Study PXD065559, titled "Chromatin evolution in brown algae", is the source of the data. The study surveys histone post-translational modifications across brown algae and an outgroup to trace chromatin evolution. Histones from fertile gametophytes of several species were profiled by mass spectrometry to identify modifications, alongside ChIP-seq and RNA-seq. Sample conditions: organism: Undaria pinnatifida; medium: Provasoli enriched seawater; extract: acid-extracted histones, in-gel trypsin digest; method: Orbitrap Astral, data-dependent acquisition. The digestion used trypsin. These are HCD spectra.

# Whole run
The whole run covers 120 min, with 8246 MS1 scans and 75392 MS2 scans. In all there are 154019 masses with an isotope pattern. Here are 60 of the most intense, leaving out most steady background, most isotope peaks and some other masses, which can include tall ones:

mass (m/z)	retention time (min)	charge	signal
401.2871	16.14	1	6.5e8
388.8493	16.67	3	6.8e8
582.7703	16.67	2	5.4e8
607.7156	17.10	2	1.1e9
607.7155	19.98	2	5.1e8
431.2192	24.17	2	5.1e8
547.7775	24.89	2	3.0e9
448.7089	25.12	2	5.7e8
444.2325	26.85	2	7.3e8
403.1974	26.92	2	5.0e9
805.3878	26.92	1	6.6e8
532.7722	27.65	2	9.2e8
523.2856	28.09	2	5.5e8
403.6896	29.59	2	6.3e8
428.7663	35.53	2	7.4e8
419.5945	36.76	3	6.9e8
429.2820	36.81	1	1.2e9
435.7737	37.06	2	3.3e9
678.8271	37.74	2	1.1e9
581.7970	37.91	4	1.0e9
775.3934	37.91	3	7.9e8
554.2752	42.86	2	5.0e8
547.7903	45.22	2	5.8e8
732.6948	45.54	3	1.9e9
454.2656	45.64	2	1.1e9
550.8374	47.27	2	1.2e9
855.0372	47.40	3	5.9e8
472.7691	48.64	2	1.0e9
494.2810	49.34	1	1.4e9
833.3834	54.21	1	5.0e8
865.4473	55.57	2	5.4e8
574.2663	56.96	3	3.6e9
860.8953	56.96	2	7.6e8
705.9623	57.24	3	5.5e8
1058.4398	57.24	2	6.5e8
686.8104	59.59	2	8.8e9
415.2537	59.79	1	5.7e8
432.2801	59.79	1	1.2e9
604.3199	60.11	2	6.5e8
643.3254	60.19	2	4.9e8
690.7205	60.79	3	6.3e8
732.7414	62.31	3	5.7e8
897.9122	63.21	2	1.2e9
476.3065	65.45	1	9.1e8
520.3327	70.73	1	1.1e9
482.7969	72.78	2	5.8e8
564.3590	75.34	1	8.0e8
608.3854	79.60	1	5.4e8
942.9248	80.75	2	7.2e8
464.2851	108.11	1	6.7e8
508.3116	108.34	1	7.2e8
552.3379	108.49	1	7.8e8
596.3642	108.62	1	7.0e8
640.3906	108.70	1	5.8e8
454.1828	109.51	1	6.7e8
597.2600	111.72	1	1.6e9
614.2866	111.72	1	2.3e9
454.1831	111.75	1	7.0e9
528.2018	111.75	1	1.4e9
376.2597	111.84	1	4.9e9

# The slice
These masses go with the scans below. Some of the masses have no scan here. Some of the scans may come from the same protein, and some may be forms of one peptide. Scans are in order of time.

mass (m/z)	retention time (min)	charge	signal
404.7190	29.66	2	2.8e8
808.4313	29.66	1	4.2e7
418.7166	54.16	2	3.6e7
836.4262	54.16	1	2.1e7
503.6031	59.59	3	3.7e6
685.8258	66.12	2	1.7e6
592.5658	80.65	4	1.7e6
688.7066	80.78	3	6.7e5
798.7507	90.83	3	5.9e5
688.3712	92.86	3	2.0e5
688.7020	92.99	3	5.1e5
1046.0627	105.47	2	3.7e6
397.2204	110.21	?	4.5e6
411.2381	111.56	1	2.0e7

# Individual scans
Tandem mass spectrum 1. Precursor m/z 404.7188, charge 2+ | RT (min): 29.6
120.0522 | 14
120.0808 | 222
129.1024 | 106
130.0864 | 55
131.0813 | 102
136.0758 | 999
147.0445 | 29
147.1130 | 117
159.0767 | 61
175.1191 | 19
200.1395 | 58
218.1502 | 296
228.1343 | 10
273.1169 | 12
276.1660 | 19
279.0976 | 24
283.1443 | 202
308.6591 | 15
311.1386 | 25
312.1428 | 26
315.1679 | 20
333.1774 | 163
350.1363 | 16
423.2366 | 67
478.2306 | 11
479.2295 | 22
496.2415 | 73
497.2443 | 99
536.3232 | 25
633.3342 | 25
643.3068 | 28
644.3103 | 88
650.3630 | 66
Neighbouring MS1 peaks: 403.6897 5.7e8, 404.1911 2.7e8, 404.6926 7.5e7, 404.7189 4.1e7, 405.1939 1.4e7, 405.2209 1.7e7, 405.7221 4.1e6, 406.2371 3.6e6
Ions assigned:
175.1191: y1
276.1660: y2
423.2366: y3
536.3232: y4
650.3630: y5
159.0767: b2
273.1169: b3
633.3342: y5-NH3
131.0813: a2
120.0808: imm F
Call: SANIFTR (confident, 98%)
Source protein: Photosystem II cytochrome c550 (psbV, A0A6B7IKI5, Scytosiphon promiscuus)

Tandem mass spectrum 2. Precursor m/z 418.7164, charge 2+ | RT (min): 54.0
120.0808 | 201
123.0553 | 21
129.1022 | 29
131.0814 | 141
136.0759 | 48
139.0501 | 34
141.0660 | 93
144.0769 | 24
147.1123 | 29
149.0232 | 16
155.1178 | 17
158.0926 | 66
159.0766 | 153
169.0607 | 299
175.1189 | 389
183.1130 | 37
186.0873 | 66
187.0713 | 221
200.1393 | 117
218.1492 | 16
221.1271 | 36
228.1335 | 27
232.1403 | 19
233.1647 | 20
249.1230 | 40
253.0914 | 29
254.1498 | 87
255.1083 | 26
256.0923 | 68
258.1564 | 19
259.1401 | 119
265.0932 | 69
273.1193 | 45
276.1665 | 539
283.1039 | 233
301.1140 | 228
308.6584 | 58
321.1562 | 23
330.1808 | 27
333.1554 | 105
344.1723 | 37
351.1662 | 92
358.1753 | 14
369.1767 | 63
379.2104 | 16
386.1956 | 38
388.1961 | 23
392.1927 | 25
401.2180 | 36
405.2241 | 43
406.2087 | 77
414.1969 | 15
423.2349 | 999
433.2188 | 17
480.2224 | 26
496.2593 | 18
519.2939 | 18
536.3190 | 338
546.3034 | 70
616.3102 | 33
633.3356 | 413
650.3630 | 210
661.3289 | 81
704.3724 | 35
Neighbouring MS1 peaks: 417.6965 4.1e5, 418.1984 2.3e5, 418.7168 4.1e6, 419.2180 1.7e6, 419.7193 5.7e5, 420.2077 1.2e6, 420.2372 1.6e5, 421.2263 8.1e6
Compared with scan 1, this peptide measures about 28.00 Da heavier. The peaks in common include scan 1's y1, y2, y3, y4 and y5. Shifted by that mass: that scan's b2 to 187.0713, b3 to 301.1140.
Ions assigned:
175.1189: y1
276.1665: y2
423.2349: y3
536.3190: y4
650.3630: y5
187.0713: b2
301.1140: b3
414.1969: b4
158.0926: y1-NH3
258.1564: y2-H2O
259.1401: y2-NH3
405.2241: y3-H2O
406.2087: y3-NH3
519.2939: y4-NH3
633.3356: y5-NH3
704.3724: y6-NH3
169.0607: b2-H2O
283.1039: b3-H2O
159.0766: a2
273.1193: a3
186.0873: internal AN
200.1393: internal NI-CO
221.1271: internal FT-CO
228.1335: internal NI
249.1230: internal FT
120.0808: imm F
Call: (+27.99)-SANIFTR (probable, 90%)
Source protein: Photosystem II cytochrome c550 (psbV, A0A6B7IKI5, Scytosiphon promiscuus)

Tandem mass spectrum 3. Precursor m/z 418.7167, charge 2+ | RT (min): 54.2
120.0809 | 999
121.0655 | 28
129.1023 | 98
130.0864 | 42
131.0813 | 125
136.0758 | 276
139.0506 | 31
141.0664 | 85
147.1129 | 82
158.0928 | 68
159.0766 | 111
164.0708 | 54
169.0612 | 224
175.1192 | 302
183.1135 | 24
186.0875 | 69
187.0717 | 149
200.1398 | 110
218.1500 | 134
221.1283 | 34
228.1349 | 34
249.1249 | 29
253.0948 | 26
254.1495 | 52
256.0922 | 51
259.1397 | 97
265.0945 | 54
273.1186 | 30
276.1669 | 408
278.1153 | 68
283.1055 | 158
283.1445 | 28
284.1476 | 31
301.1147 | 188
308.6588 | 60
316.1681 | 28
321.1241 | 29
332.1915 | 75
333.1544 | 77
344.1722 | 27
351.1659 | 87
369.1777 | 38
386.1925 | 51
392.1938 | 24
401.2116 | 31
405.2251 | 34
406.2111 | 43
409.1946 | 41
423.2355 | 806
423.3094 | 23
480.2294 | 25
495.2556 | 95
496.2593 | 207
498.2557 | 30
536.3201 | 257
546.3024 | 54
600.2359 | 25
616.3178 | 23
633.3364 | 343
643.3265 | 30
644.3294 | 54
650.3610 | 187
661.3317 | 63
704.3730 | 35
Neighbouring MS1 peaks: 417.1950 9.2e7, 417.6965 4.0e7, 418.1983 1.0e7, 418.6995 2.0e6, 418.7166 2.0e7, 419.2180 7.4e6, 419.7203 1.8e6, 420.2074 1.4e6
Same precursor as scan 2 and at about the same time. Recurring here: scan 2's b2, b3, y1, y2, y3, y4 and y5.
Ions assigned:
175.1192: y1
276.1669: y2
423.2355: y3
536.3201: y4
650.3610: y5
187.0717: b2
301.1147: b3
158.0928: y1-NH3
259.1397: y2-NH3
405.2251: y3-H2O
406.2111: y3-NH3
633.3364: y5-NH3
704.3730: y6-NH3
169.0612: b2-H2O
283.1055: b3-H2O
159.0766: a2
273.1186: a3
186.0875: internal AN
200.1398: internal NI-CO
221.1283: internal FT-CO
228.1349: internal NI
249.1249: internal FT
120.0809: imm F
Call: (+27.99)-SANIFTR (probable, 90%)
Source protein: Photosystem II cytochrome c550 (psbV, A0A6B7IKI5, Scytosiphon promiscuus)

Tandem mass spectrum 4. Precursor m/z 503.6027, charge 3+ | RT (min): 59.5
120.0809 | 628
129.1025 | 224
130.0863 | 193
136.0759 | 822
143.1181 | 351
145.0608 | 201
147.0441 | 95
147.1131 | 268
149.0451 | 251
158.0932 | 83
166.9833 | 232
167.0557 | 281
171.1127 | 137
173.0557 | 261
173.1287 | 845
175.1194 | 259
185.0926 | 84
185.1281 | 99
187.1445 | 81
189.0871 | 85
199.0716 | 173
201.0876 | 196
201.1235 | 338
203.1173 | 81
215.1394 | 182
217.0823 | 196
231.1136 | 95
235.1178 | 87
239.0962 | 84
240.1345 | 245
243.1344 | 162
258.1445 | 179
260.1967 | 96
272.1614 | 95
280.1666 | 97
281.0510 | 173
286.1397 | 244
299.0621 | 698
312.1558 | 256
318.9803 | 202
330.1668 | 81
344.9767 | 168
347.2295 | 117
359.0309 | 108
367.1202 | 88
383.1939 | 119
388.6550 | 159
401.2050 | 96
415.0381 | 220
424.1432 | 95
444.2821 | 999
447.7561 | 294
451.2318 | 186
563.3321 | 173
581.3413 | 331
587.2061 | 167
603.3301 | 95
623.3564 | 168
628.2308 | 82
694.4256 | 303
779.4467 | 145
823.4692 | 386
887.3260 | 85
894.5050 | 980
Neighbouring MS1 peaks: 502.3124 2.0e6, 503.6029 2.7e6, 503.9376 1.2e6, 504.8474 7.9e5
Ions assigned:
147.1131: y1
260.1967: y2
347.2295: y3
444.2821: y4
581.3413: y5
694.4256: y6
823.4692: y7
894.5050: y8
447.7561: y8^2
173.0557: b2
286.1397: b3
129.1025: y1-H2O
130.0863: y1-NH3
563.3321: y5-H2O
603.3301: y11-H2O^2
145.0608: a2
258.1445: a3
272.1614: internal SIA
312.1558: internal LES-H2O
330.1668: internal LES
401.2050: internal ESIA
451.2318: internal AEIH
Call: DGLESIAEIHPSIK (confident, 99%)
Source protein: Photosystem II cytochrome c550 (psbV, A0A6B7IKI5, Scytosiphon promiscuus)

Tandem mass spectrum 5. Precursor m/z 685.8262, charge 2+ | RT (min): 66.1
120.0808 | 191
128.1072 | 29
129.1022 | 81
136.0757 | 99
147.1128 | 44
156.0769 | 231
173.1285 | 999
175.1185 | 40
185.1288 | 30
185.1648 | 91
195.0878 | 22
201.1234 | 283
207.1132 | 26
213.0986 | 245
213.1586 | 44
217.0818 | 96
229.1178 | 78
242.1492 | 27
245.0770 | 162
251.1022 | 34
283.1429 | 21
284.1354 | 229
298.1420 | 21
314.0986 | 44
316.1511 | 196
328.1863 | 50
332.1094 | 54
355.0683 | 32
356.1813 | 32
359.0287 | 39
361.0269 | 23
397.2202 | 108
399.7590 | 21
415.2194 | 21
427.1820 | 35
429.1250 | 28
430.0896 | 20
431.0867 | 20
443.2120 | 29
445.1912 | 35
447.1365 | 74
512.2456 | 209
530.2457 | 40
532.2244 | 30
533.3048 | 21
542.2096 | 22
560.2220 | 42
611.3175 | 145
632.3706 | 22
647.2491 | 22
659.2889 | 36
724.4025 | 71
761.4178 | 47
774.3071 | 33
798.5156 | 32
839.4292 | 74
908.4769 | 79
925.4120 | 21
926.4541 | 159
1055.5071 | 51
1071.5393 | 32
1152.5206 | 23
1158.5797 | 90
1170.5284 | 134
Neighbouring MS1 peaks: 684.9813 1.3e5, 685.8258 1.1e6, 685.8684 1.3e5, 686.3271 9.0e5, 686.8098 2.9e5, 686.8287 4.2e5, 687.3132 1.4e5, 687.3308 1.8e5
Ions assigned:
156.0769: y1
213.0986: y2
284.1354: y3
397.2202: y4
512.2456: y5
611.3175: y6
724.4025: y7
839.4292: y8
926.4541: y9
1055.5071: y10
1170.5284: y11
201.1234: b2
316.1511: b3
445.1912: b4
532.2244: b5
647.2491: b6
195.0878: y2-H2O
1152.5206: y11-H2O
298.1420: b3-H2O
427.1820: b4-H2O
173.1285: a2
185.1288: internal IA
185.1648: internal LV-CO
213.1586: internal LV
217.0818: internal ES
229.1178: internal LD
242.1492: internal IAG
245.0770: internal DE
314.0986: internal DES-H2O
328.1863: internal DLV
332.1094: internal DES
415.2194: internal SDLV
443.2120: internal DLVD
447.1365: internal DESD
Call: SLDESDLVDIAGH (confident, 99%)
Source protein: Photosystem II cytochrome c550 (psbV, A0A6B7IKI5, Scytosiphon promiscuus)

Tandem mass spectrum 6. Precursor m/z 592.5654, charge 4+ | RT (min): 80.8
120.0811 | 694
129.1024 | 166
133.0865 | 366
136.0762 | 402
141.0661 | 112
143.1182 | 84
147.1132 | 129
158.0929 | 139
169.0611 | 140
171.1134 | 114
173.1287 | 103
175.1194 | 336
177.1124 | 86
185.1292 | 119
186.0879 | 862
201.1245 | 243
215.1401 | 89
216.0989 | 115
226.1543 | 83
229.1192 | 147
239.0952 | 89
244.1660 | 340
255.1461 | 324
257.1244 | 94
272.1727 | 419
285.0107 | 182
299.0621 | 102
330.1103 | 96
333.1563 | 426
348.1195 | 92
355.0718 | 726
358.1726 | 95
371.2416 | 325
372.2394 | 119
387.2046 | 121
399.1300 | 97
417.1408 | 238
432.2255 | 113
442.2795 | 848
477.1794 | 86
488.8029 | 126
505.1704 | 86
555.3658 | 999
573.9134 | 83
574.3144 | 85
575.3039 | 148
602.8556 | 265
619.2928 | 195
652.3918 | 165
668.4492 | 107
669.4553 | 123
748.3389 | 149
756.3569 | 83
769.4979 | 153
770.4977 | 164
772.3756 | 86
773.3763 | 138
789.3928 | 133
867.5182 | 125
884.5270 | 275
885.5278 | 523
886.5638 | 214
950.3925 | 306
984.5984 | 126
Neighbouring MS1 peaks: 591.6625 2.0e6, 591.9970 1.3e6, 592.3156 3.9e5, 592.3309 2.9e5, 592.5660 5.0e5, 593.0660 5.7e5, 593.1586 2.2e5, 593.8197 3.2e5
Ions assigned:
147.1132: y1
244.1660: y2
488.8029: y9^2
602.8556: y11^2
652.3918: y12^2
619.2928: b5
748.3389: b6
950.3925: b8
129.1024: y1-H2O
226.1543: y2-H2O
Call: M(+15.99)RSLDESDLVDIAGHILLQPK at M+1 (probable, 90%)
Source protein: Photosystem II cytochrome c550 (psbV, A0A6B7IKI5, Scytosiphon promiscuus)

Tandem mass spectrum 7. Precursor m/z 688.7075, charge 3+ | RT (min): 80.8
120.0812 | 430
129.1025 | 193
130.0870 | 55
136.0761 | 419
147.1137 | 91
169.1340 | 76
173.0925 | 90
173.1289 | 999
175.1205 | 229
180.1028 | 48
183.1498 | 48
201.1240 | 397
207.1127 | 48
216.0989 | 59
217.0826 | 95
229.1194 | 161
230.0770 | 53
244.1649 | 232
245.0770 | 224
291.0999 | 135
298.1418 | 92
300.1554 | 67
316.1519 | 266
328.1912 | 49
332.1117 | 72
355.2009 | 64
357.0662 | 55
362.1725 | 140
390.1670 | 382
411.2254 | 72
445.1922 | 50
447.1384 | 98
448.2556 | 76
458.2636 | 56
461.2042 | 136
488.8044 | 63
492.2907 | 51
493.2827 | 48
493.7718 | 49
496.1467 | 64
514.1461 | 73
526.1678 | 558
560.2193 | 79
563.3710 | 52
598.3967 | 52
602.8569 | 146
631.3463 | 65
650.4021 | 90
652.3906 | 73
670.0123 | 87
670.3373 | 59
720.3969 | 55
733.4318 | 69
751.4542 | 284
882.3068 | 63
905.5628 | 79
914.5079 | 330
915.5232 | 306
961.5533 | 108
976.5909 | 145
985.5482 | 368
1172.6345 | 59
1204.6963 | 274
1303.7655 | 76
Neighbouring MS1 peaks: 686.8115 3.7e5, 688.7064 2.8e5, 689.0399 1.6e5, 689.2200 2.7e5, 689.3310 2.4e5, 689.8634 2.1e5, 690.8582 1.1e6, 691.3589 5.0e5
Ions assigned:
147.1137: y1
244.1649: y2
598.3967: y5
905.5628: y8
976.5909: y9
488.8044: y9^2
1204.6963: y11
602.8569: y11^2
1303.7655: y12
652.3906: y12^2
201.1240: b2
316.1519: b3
445.1922: b4
129.1025: y1-H2O
130.0870: y1-NH3
355.2009: y3-NH3
298.1418: b3-H2O
173.1289: a2
300.1554: internal DIA
332.1117: internal DES
447.1384: internal DESD
Call: SLDESDLVDIAGHILLQPK at M+1 (confident, 99%)
Source protein: Photosystem II cytochrome c550 (psbV, A0A6B7IKI5, Scytosiphon promiscuus)

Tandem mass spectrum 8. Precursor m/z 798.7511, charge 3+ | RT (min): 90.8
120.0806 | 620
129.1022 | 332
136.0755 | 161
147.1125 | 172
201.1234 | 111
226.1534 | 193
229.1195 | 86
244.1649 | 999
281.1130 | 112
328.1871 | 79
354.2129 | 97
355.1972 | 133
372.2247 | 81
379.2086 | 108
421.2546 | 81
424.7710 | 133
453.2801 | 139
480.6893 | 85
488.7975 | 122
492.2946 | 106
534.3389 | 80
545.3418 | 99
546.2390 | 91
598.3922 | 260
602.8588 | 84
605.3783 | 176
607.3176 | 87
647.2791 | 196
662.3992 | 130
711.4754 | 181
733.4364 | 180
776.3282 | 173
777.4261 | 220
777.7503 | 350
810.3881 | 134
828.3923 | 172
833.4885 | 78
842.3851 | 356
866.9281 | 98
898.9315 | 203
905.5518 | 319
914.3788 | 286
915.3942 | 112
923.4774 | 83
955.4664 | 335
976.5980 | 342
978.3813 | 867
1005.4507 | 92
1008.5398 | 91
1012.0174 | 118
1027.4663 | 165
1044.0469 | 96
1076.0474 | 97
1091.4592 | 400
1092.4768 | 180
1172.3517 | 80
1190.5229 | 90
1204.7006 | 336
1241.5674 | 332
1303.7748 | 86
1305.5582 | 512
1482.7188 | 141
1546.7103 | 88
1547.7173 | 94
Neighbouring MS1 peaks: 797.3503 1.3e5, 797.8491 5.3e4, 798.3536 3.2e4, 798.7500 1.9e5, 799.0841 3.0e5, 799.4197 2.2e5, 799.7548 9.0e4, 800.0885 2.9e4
Ions assigned:
147.1125: y1
244.1649: y2
372.2247: y3
598.3922: y5
711.4754: y6
424.7710: y7^2
905.5518: y8
453.2801: y8^2
976.5980: y9
488.7975: y9^2
545.3418: y10^2
1204.7006: y11
602.8588: y11^2
1303.7748: y12
647.2791: b5
776.3282: b6
978.3813: b8
1091.4592: b9
546.2390: b9^2
1190.5229: b10
1305.5582: b11
1546.7103: b14
842.3851: b15^2
898.9315: b16^2
955.4664: b17^2
1012.0174: b18^2
1076.0474: b19^2
129.1022: y1-H2O
226.1534: y2-H2O
354.2129: y3-H2O
355.1972: y3-NH3
923.4774: y17-NH3^2
914.3788: b8-CH4SO
480.6893: b8-H2O^2
1027.4663: b9-CH4SO
1241.5674: b11-CH4SO
201.1234: internal SL
229.1195: internal LD
328.1871: internal DLV
379.2086: internal IAGH
421.2546: internal GHIL
1547.7173: b14 13C
Call: (+27.99)-M(+15.99)RSLDESDLVDIAGHILLQPK (unlikely, 35%); or M(+15.99)RS(+27.99)LDESDLVDIAGHILLQPK (unlikely, 30%); or another sequence or form (unlikely, 35%)
Source protein: Photosystem II cytochrome c550 (psbV, A0A6B7IKI5, Scytosiphon promiscuus), if the peptide is right

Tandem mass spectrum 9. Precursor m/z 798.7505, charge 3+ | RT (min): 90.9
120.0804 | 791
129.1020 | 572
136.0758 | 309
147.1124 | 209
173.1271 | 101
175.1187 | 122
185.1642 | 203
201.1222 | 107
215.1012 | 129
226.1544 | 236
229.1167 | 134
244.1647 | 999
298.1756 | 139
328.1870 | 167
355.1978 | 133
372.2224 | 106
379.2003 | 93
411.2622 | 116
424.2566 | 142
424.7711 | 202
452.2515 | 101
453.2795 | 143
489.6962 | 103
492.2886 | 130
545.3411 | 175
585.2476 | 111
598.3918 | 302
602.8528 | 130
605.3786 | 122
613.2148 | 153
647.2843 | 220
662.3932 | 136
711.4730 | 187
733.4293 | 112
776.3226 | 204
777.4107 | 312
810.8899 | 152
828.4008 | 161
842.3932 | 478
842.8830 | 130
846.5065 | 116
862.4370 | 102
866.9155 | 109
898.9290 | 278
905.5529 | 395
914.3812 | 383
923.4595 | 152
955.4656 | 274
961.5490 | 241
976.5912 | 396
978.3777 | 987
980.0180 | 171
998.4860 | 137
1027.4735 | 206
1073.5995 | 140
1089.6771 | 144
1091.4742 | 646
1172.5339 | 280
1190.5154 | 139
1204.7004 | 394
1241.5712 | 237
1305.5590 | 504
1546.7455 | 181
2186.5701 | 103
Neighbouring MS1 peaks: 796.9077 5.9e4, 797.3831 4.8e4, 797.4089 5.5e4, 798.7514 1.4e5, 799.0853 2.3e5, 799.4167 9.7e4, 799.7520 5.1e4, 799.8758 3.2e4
Ions assigned:
147.1124: y1
244.1647: y2
372.2224: y3
598.3918: y5
711.4730: y6
424.7711: y7^2
905.5529: y8
453.2795: y8^2
976.5912: y9
1089.6771: y10
545.3411: y10^2
1204.7004: y11
602.8528: y11^2
647.2843: b5
776.3226: b6
978.3777: b8
489.6962: b8^2
1091.4742: b9
1305.5590: b11
842.3932: b15^2
898.9290: b16^2
955.4656: b17^2
129.1020: y1-H2O
226.1544: y2-H2O
355.1978: y3-NH3
980.0180: y18-NH3^2
914.3812: b8-CH4SO
1172.5339: b10-H2O
777.4107: p-CH4SO^3
173.1271: internal SL-CO
201.1222: internal SL
215.1012: internal VD
229.1167: internal LD
328.1870: internal DLV
Call: (+27.99)-M(+15.99)RSLDESDLVDIAGHILLQPK (possible, 45%); or M(+15.99)RS(+27.99)LDESDLVDIAGHILLQPK (unlikely, 25%); or another sequence or form (unlikely, 30%)
Source protein: Photosystem II cytochrome c550 (psbV, A0A6B7IKI5, Scytosiphon promiscuus), if the peptide is right

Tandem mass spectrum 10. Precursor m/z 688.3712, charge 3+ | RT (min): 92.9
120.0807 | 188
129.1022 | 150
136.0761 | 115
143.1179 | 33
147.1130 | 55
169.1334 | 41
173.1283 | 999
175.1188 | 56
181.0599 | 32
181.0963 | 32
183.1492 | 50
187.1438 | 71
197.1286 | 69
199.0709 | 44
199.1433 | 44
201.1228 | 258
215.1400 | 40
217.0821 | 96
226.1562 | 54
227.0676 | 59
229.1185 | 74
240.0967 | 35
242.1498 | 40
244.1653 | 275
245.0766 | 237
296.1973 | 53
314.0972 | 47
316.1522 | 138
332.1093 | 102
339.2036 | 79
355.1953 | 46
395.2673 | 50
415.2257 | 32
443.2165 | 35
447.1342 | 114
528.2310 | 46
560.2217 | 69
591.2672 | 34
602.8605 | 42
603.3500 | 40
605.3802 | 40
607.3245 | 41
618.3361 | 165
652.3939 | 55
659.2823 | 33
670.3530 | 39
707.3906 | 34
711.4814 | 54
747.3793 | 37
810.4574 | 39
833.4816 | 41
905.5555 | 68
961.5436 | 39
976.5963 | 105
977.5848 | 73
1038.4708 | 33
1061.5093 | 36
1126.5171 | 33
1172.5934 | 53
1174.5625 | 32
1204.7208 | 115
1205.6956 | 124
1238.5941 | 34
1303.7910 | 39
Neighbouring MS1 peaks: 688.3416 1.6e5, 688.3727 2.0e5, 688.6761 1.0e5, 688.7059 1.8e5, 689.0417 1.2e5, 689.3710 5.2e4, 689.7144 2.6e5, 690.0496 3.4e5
Compared with scan 5, this peptide measures about 692.45 Da heavier. Shared peaks include that scan's b2 and b3. Shifted by that mass: that scan's y2 to 905.5555 (y8 here), y3 to 976.5963 (y9 here), y5 to 1204.7208 (y11 here), y6 to 1303.7910 (y12 here).
Ions assigned:
147.1130: y1
244.1653: y2
711.4814: y6
905.5555: y8
976.5963: y9
1204.7208: y11
602.8605: y11^2
1303.7910: y12
652.3939: y12^2
201.1228: b2
316.1522: b3
129.1022: y1-H2O
226.1562: y2-H2O
355.1953: y3-NH3
173.1283: a2
199.0709: internal ES-H2O
217.0821: internal ES
227.0676: internal DE-H2O
229.1185: internal LD
242.1498: internal LQ
245.0766: internal DE
314.0972: internal DES-H2O
332.1093: internal DES
339.2036: internal LQP
443.2165: internal DLVD
Call: SLDESDLVDIAGHILLQPK (probable, 95%)
Source protein: Photosystem II cytochrome c550 (psbV, A0A6B7IKI5, Scytosiphon promiscuus)

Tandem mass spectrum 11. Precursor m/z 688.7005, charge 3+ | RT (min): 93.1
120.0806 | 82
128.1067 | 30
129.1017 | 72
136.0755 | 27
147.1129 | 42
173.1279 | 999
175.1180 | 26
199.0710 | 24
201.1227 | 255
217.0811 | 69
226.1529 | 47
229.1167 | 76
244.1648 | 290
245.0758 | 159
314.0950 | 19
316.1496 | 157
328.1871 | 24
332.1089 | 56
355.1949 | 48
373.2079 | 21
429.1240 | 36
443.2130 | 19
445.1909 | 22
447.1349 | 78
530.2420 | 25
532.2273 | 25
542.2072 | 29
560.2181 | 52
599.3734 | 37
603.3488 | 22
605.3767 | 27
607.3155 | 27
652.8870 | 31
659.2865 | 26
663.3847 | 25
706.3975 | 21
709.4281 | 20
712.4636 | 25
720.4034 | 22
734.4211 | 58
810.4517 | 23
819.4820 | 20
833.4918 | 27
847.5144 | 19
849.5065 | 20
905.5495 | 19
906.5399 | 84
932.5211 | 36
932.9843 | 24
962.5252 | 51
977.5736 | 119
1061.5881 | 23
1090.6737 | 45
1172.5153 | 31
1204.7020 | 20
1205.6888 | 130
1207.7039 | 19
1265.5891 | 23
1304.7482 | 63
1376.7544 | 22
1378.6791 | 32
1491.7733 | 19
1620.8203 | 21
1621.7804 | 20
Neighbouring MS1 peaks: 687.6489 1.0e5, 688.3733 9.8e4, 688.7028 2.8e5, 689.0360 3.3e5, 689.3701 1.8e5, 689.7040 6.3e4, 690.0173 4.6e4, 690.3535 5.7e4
Compared with scan 10, this peptide measures about 0.99 Da heavier. The peaks in common include scan 10's b2, b3, y1 and y2. Moved by the same mass, divided by the ion's charge: scan 10's y6 to 712.4636, y8 to 906.5399, y9 to 977.5736, y11 to 1205.6888, y11^2 to 603.3488.
Ions assigned:
147.1129: y1
244.1648: y2
373.2079: y3
599.3734: y5
712.4636: y6
849.5065: y7
906.5399: y8
977.5736: y9
1090.6737: y10
1205.6888: y11
603.3488: y11^2
1304.7482: y12
652.8870: y12^2
709.4281: y13^2
810.4517: y15^2
201.1227: b2
316.1496: b3
445.1909: b4
532.2273: b5
129.1017: y1-H2O
226.1529: y2-H2O
355.1949: y3-H2O
173.1279: a2
199.0710: internal ES-H2O
217.0811: internal ES
229.1167: internal LD
245.0758: internal DE
328.1871: internal DLV
332.1089: internal DES
443.2130: internal DLVD
447.1349: internal DESD
Call: SLDESDLVDIAGHILLQ(+0.98)PK (confident, 99%)
Source protein: Photosystem II cytochrome c550 (psbV, A0A6B7IKI5, Scytosiphon promiscuus)

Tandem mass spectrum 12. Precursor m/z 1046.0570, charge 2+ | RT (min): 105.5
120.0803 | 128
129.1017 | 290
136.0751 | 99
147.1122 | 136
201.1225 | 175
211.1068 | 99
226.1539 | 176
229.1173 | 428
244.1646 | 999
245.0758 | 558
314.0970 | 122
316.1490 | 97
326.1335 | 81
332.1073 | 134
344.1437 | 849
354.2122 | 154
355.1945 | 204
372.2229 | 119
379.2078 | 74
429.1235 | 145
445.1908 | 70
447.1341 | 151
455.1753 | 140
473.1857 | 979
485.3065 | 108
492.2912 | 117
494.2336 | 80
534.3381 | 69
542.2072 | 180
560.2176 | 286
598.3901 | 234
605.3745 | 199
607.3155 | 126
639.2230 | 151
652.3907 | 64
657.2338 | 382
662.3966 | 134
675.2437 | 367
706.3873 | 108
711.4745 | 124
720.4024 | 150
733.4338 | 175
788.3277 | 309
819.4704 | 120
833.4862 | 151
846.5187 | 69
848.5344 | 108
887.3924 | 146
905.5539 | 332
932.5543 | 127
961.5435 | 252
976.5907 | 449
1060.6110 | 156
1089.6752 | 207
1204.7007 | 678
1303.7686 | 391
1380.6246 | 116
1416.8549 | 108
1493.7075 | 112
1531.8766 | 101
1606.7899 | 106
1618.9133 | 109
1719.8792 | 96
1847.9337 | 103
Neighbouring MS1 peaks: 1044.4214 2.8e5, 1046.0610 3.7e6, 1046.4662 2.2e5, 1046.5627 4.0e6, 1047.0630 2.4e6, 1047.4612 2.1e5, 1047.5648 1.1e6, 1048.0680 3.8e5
Compared with scan 10, the neutral mass is about 28.01 Da heavier. The peaks in common include that scan's y1, y2, y6, y8, y9, y11, y12 and y12^2.
Ions assigned:
147.1122: y1
244.1646: y2
372.2229: y3
485.3065: y4
598.3901: y5
711.4745: y6
848.5344: y7
905.5539: y8
976.5907: y9
1089.6752: y10
1204.7007: y11
1303.7686: y12
652.3907: y12^2
1416.8549: y13
1531.8766: y14
1618.9133: y15
229.1173: b2
344.1437: b3
473.1857: b4
560.2176: b5
675.2437: b6
788.3277: b7
887.3924: b8
1380.6246: b13
1493.7075: b14
1606.7899: b15
1719.8792: b16
1847.9337: b17
129.1017: y1-H2O
226.1539: y2-H2O
354.2122: y3-H2O
355.1945: y3-NH3
211.1068: b2-H2O
326.1335: b3-H2O
455.1753: b4-H2O
542.2072: b5-H2O
657.2338: b6-H2O
201.1225: a2
316.1490: a3
445.1908: a4
245.0758: internal DE
314.0970: internal DES-H2O
332.1073: internal DES
379.2078: internal IAGH
447.1341: internal DESD
Call: (+27.99)-SLDESDLVDIAGHILLQPK (probable, 85%); or another sequence or form (unlikely, 15%)
Source protein: Photosystem II cytochrome c550 (psbV, A0A6B7IKI5, Scytosiphon promiscuus)

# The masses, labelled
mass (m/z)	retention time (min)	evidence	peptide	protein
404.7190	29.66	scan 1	SANIFTR	psbV
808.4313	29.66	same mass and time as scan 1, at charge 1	SANIFTR	psbV
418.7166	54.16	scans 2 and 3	(+27.99)-SANIFTR	psbV
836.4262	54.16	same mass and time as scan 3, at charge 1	(+27.99)-SANIFTR	psbV
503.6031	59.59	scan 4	DGLESIAEIHPSIK	psbV
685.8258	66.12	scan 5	SLDESDLVDIAGH	psbV
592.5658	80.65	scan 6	M(+15.99)RSLDESDLVDIAGHILLQPK at M+1	psbV
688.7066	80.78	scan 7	SLDESDLVDIAGHILLQPK at M+1	psbV
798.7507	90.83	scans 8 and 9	(+27.99)-M(+15.99)RSLDESDLVDIAGHILLQPK (only a guess)	psbV, if the peptide is right
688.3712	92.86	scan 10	SLDESDLVDIAGHILLQPK	psbV
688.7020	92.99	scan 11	SLDESDLVDIAGHILLQ(+0.98)PK	psbV
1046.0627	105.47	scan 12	(+27.99)-SLDESDLVDIAGHILLQPK	psbV
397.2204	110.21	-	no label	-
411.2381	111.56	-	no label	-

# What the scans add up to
- Scans 1, 2, 3, 4, 5, 6, 7, 10, 11 and 12: 5 peptides of Photosystem II cytochrome c550 (psbV, A0A6B7IKI5, Scytosiphon promiscuus). These scans cover residues 105-146 of its 159 residues. Scans 8 and 9 may belong here too.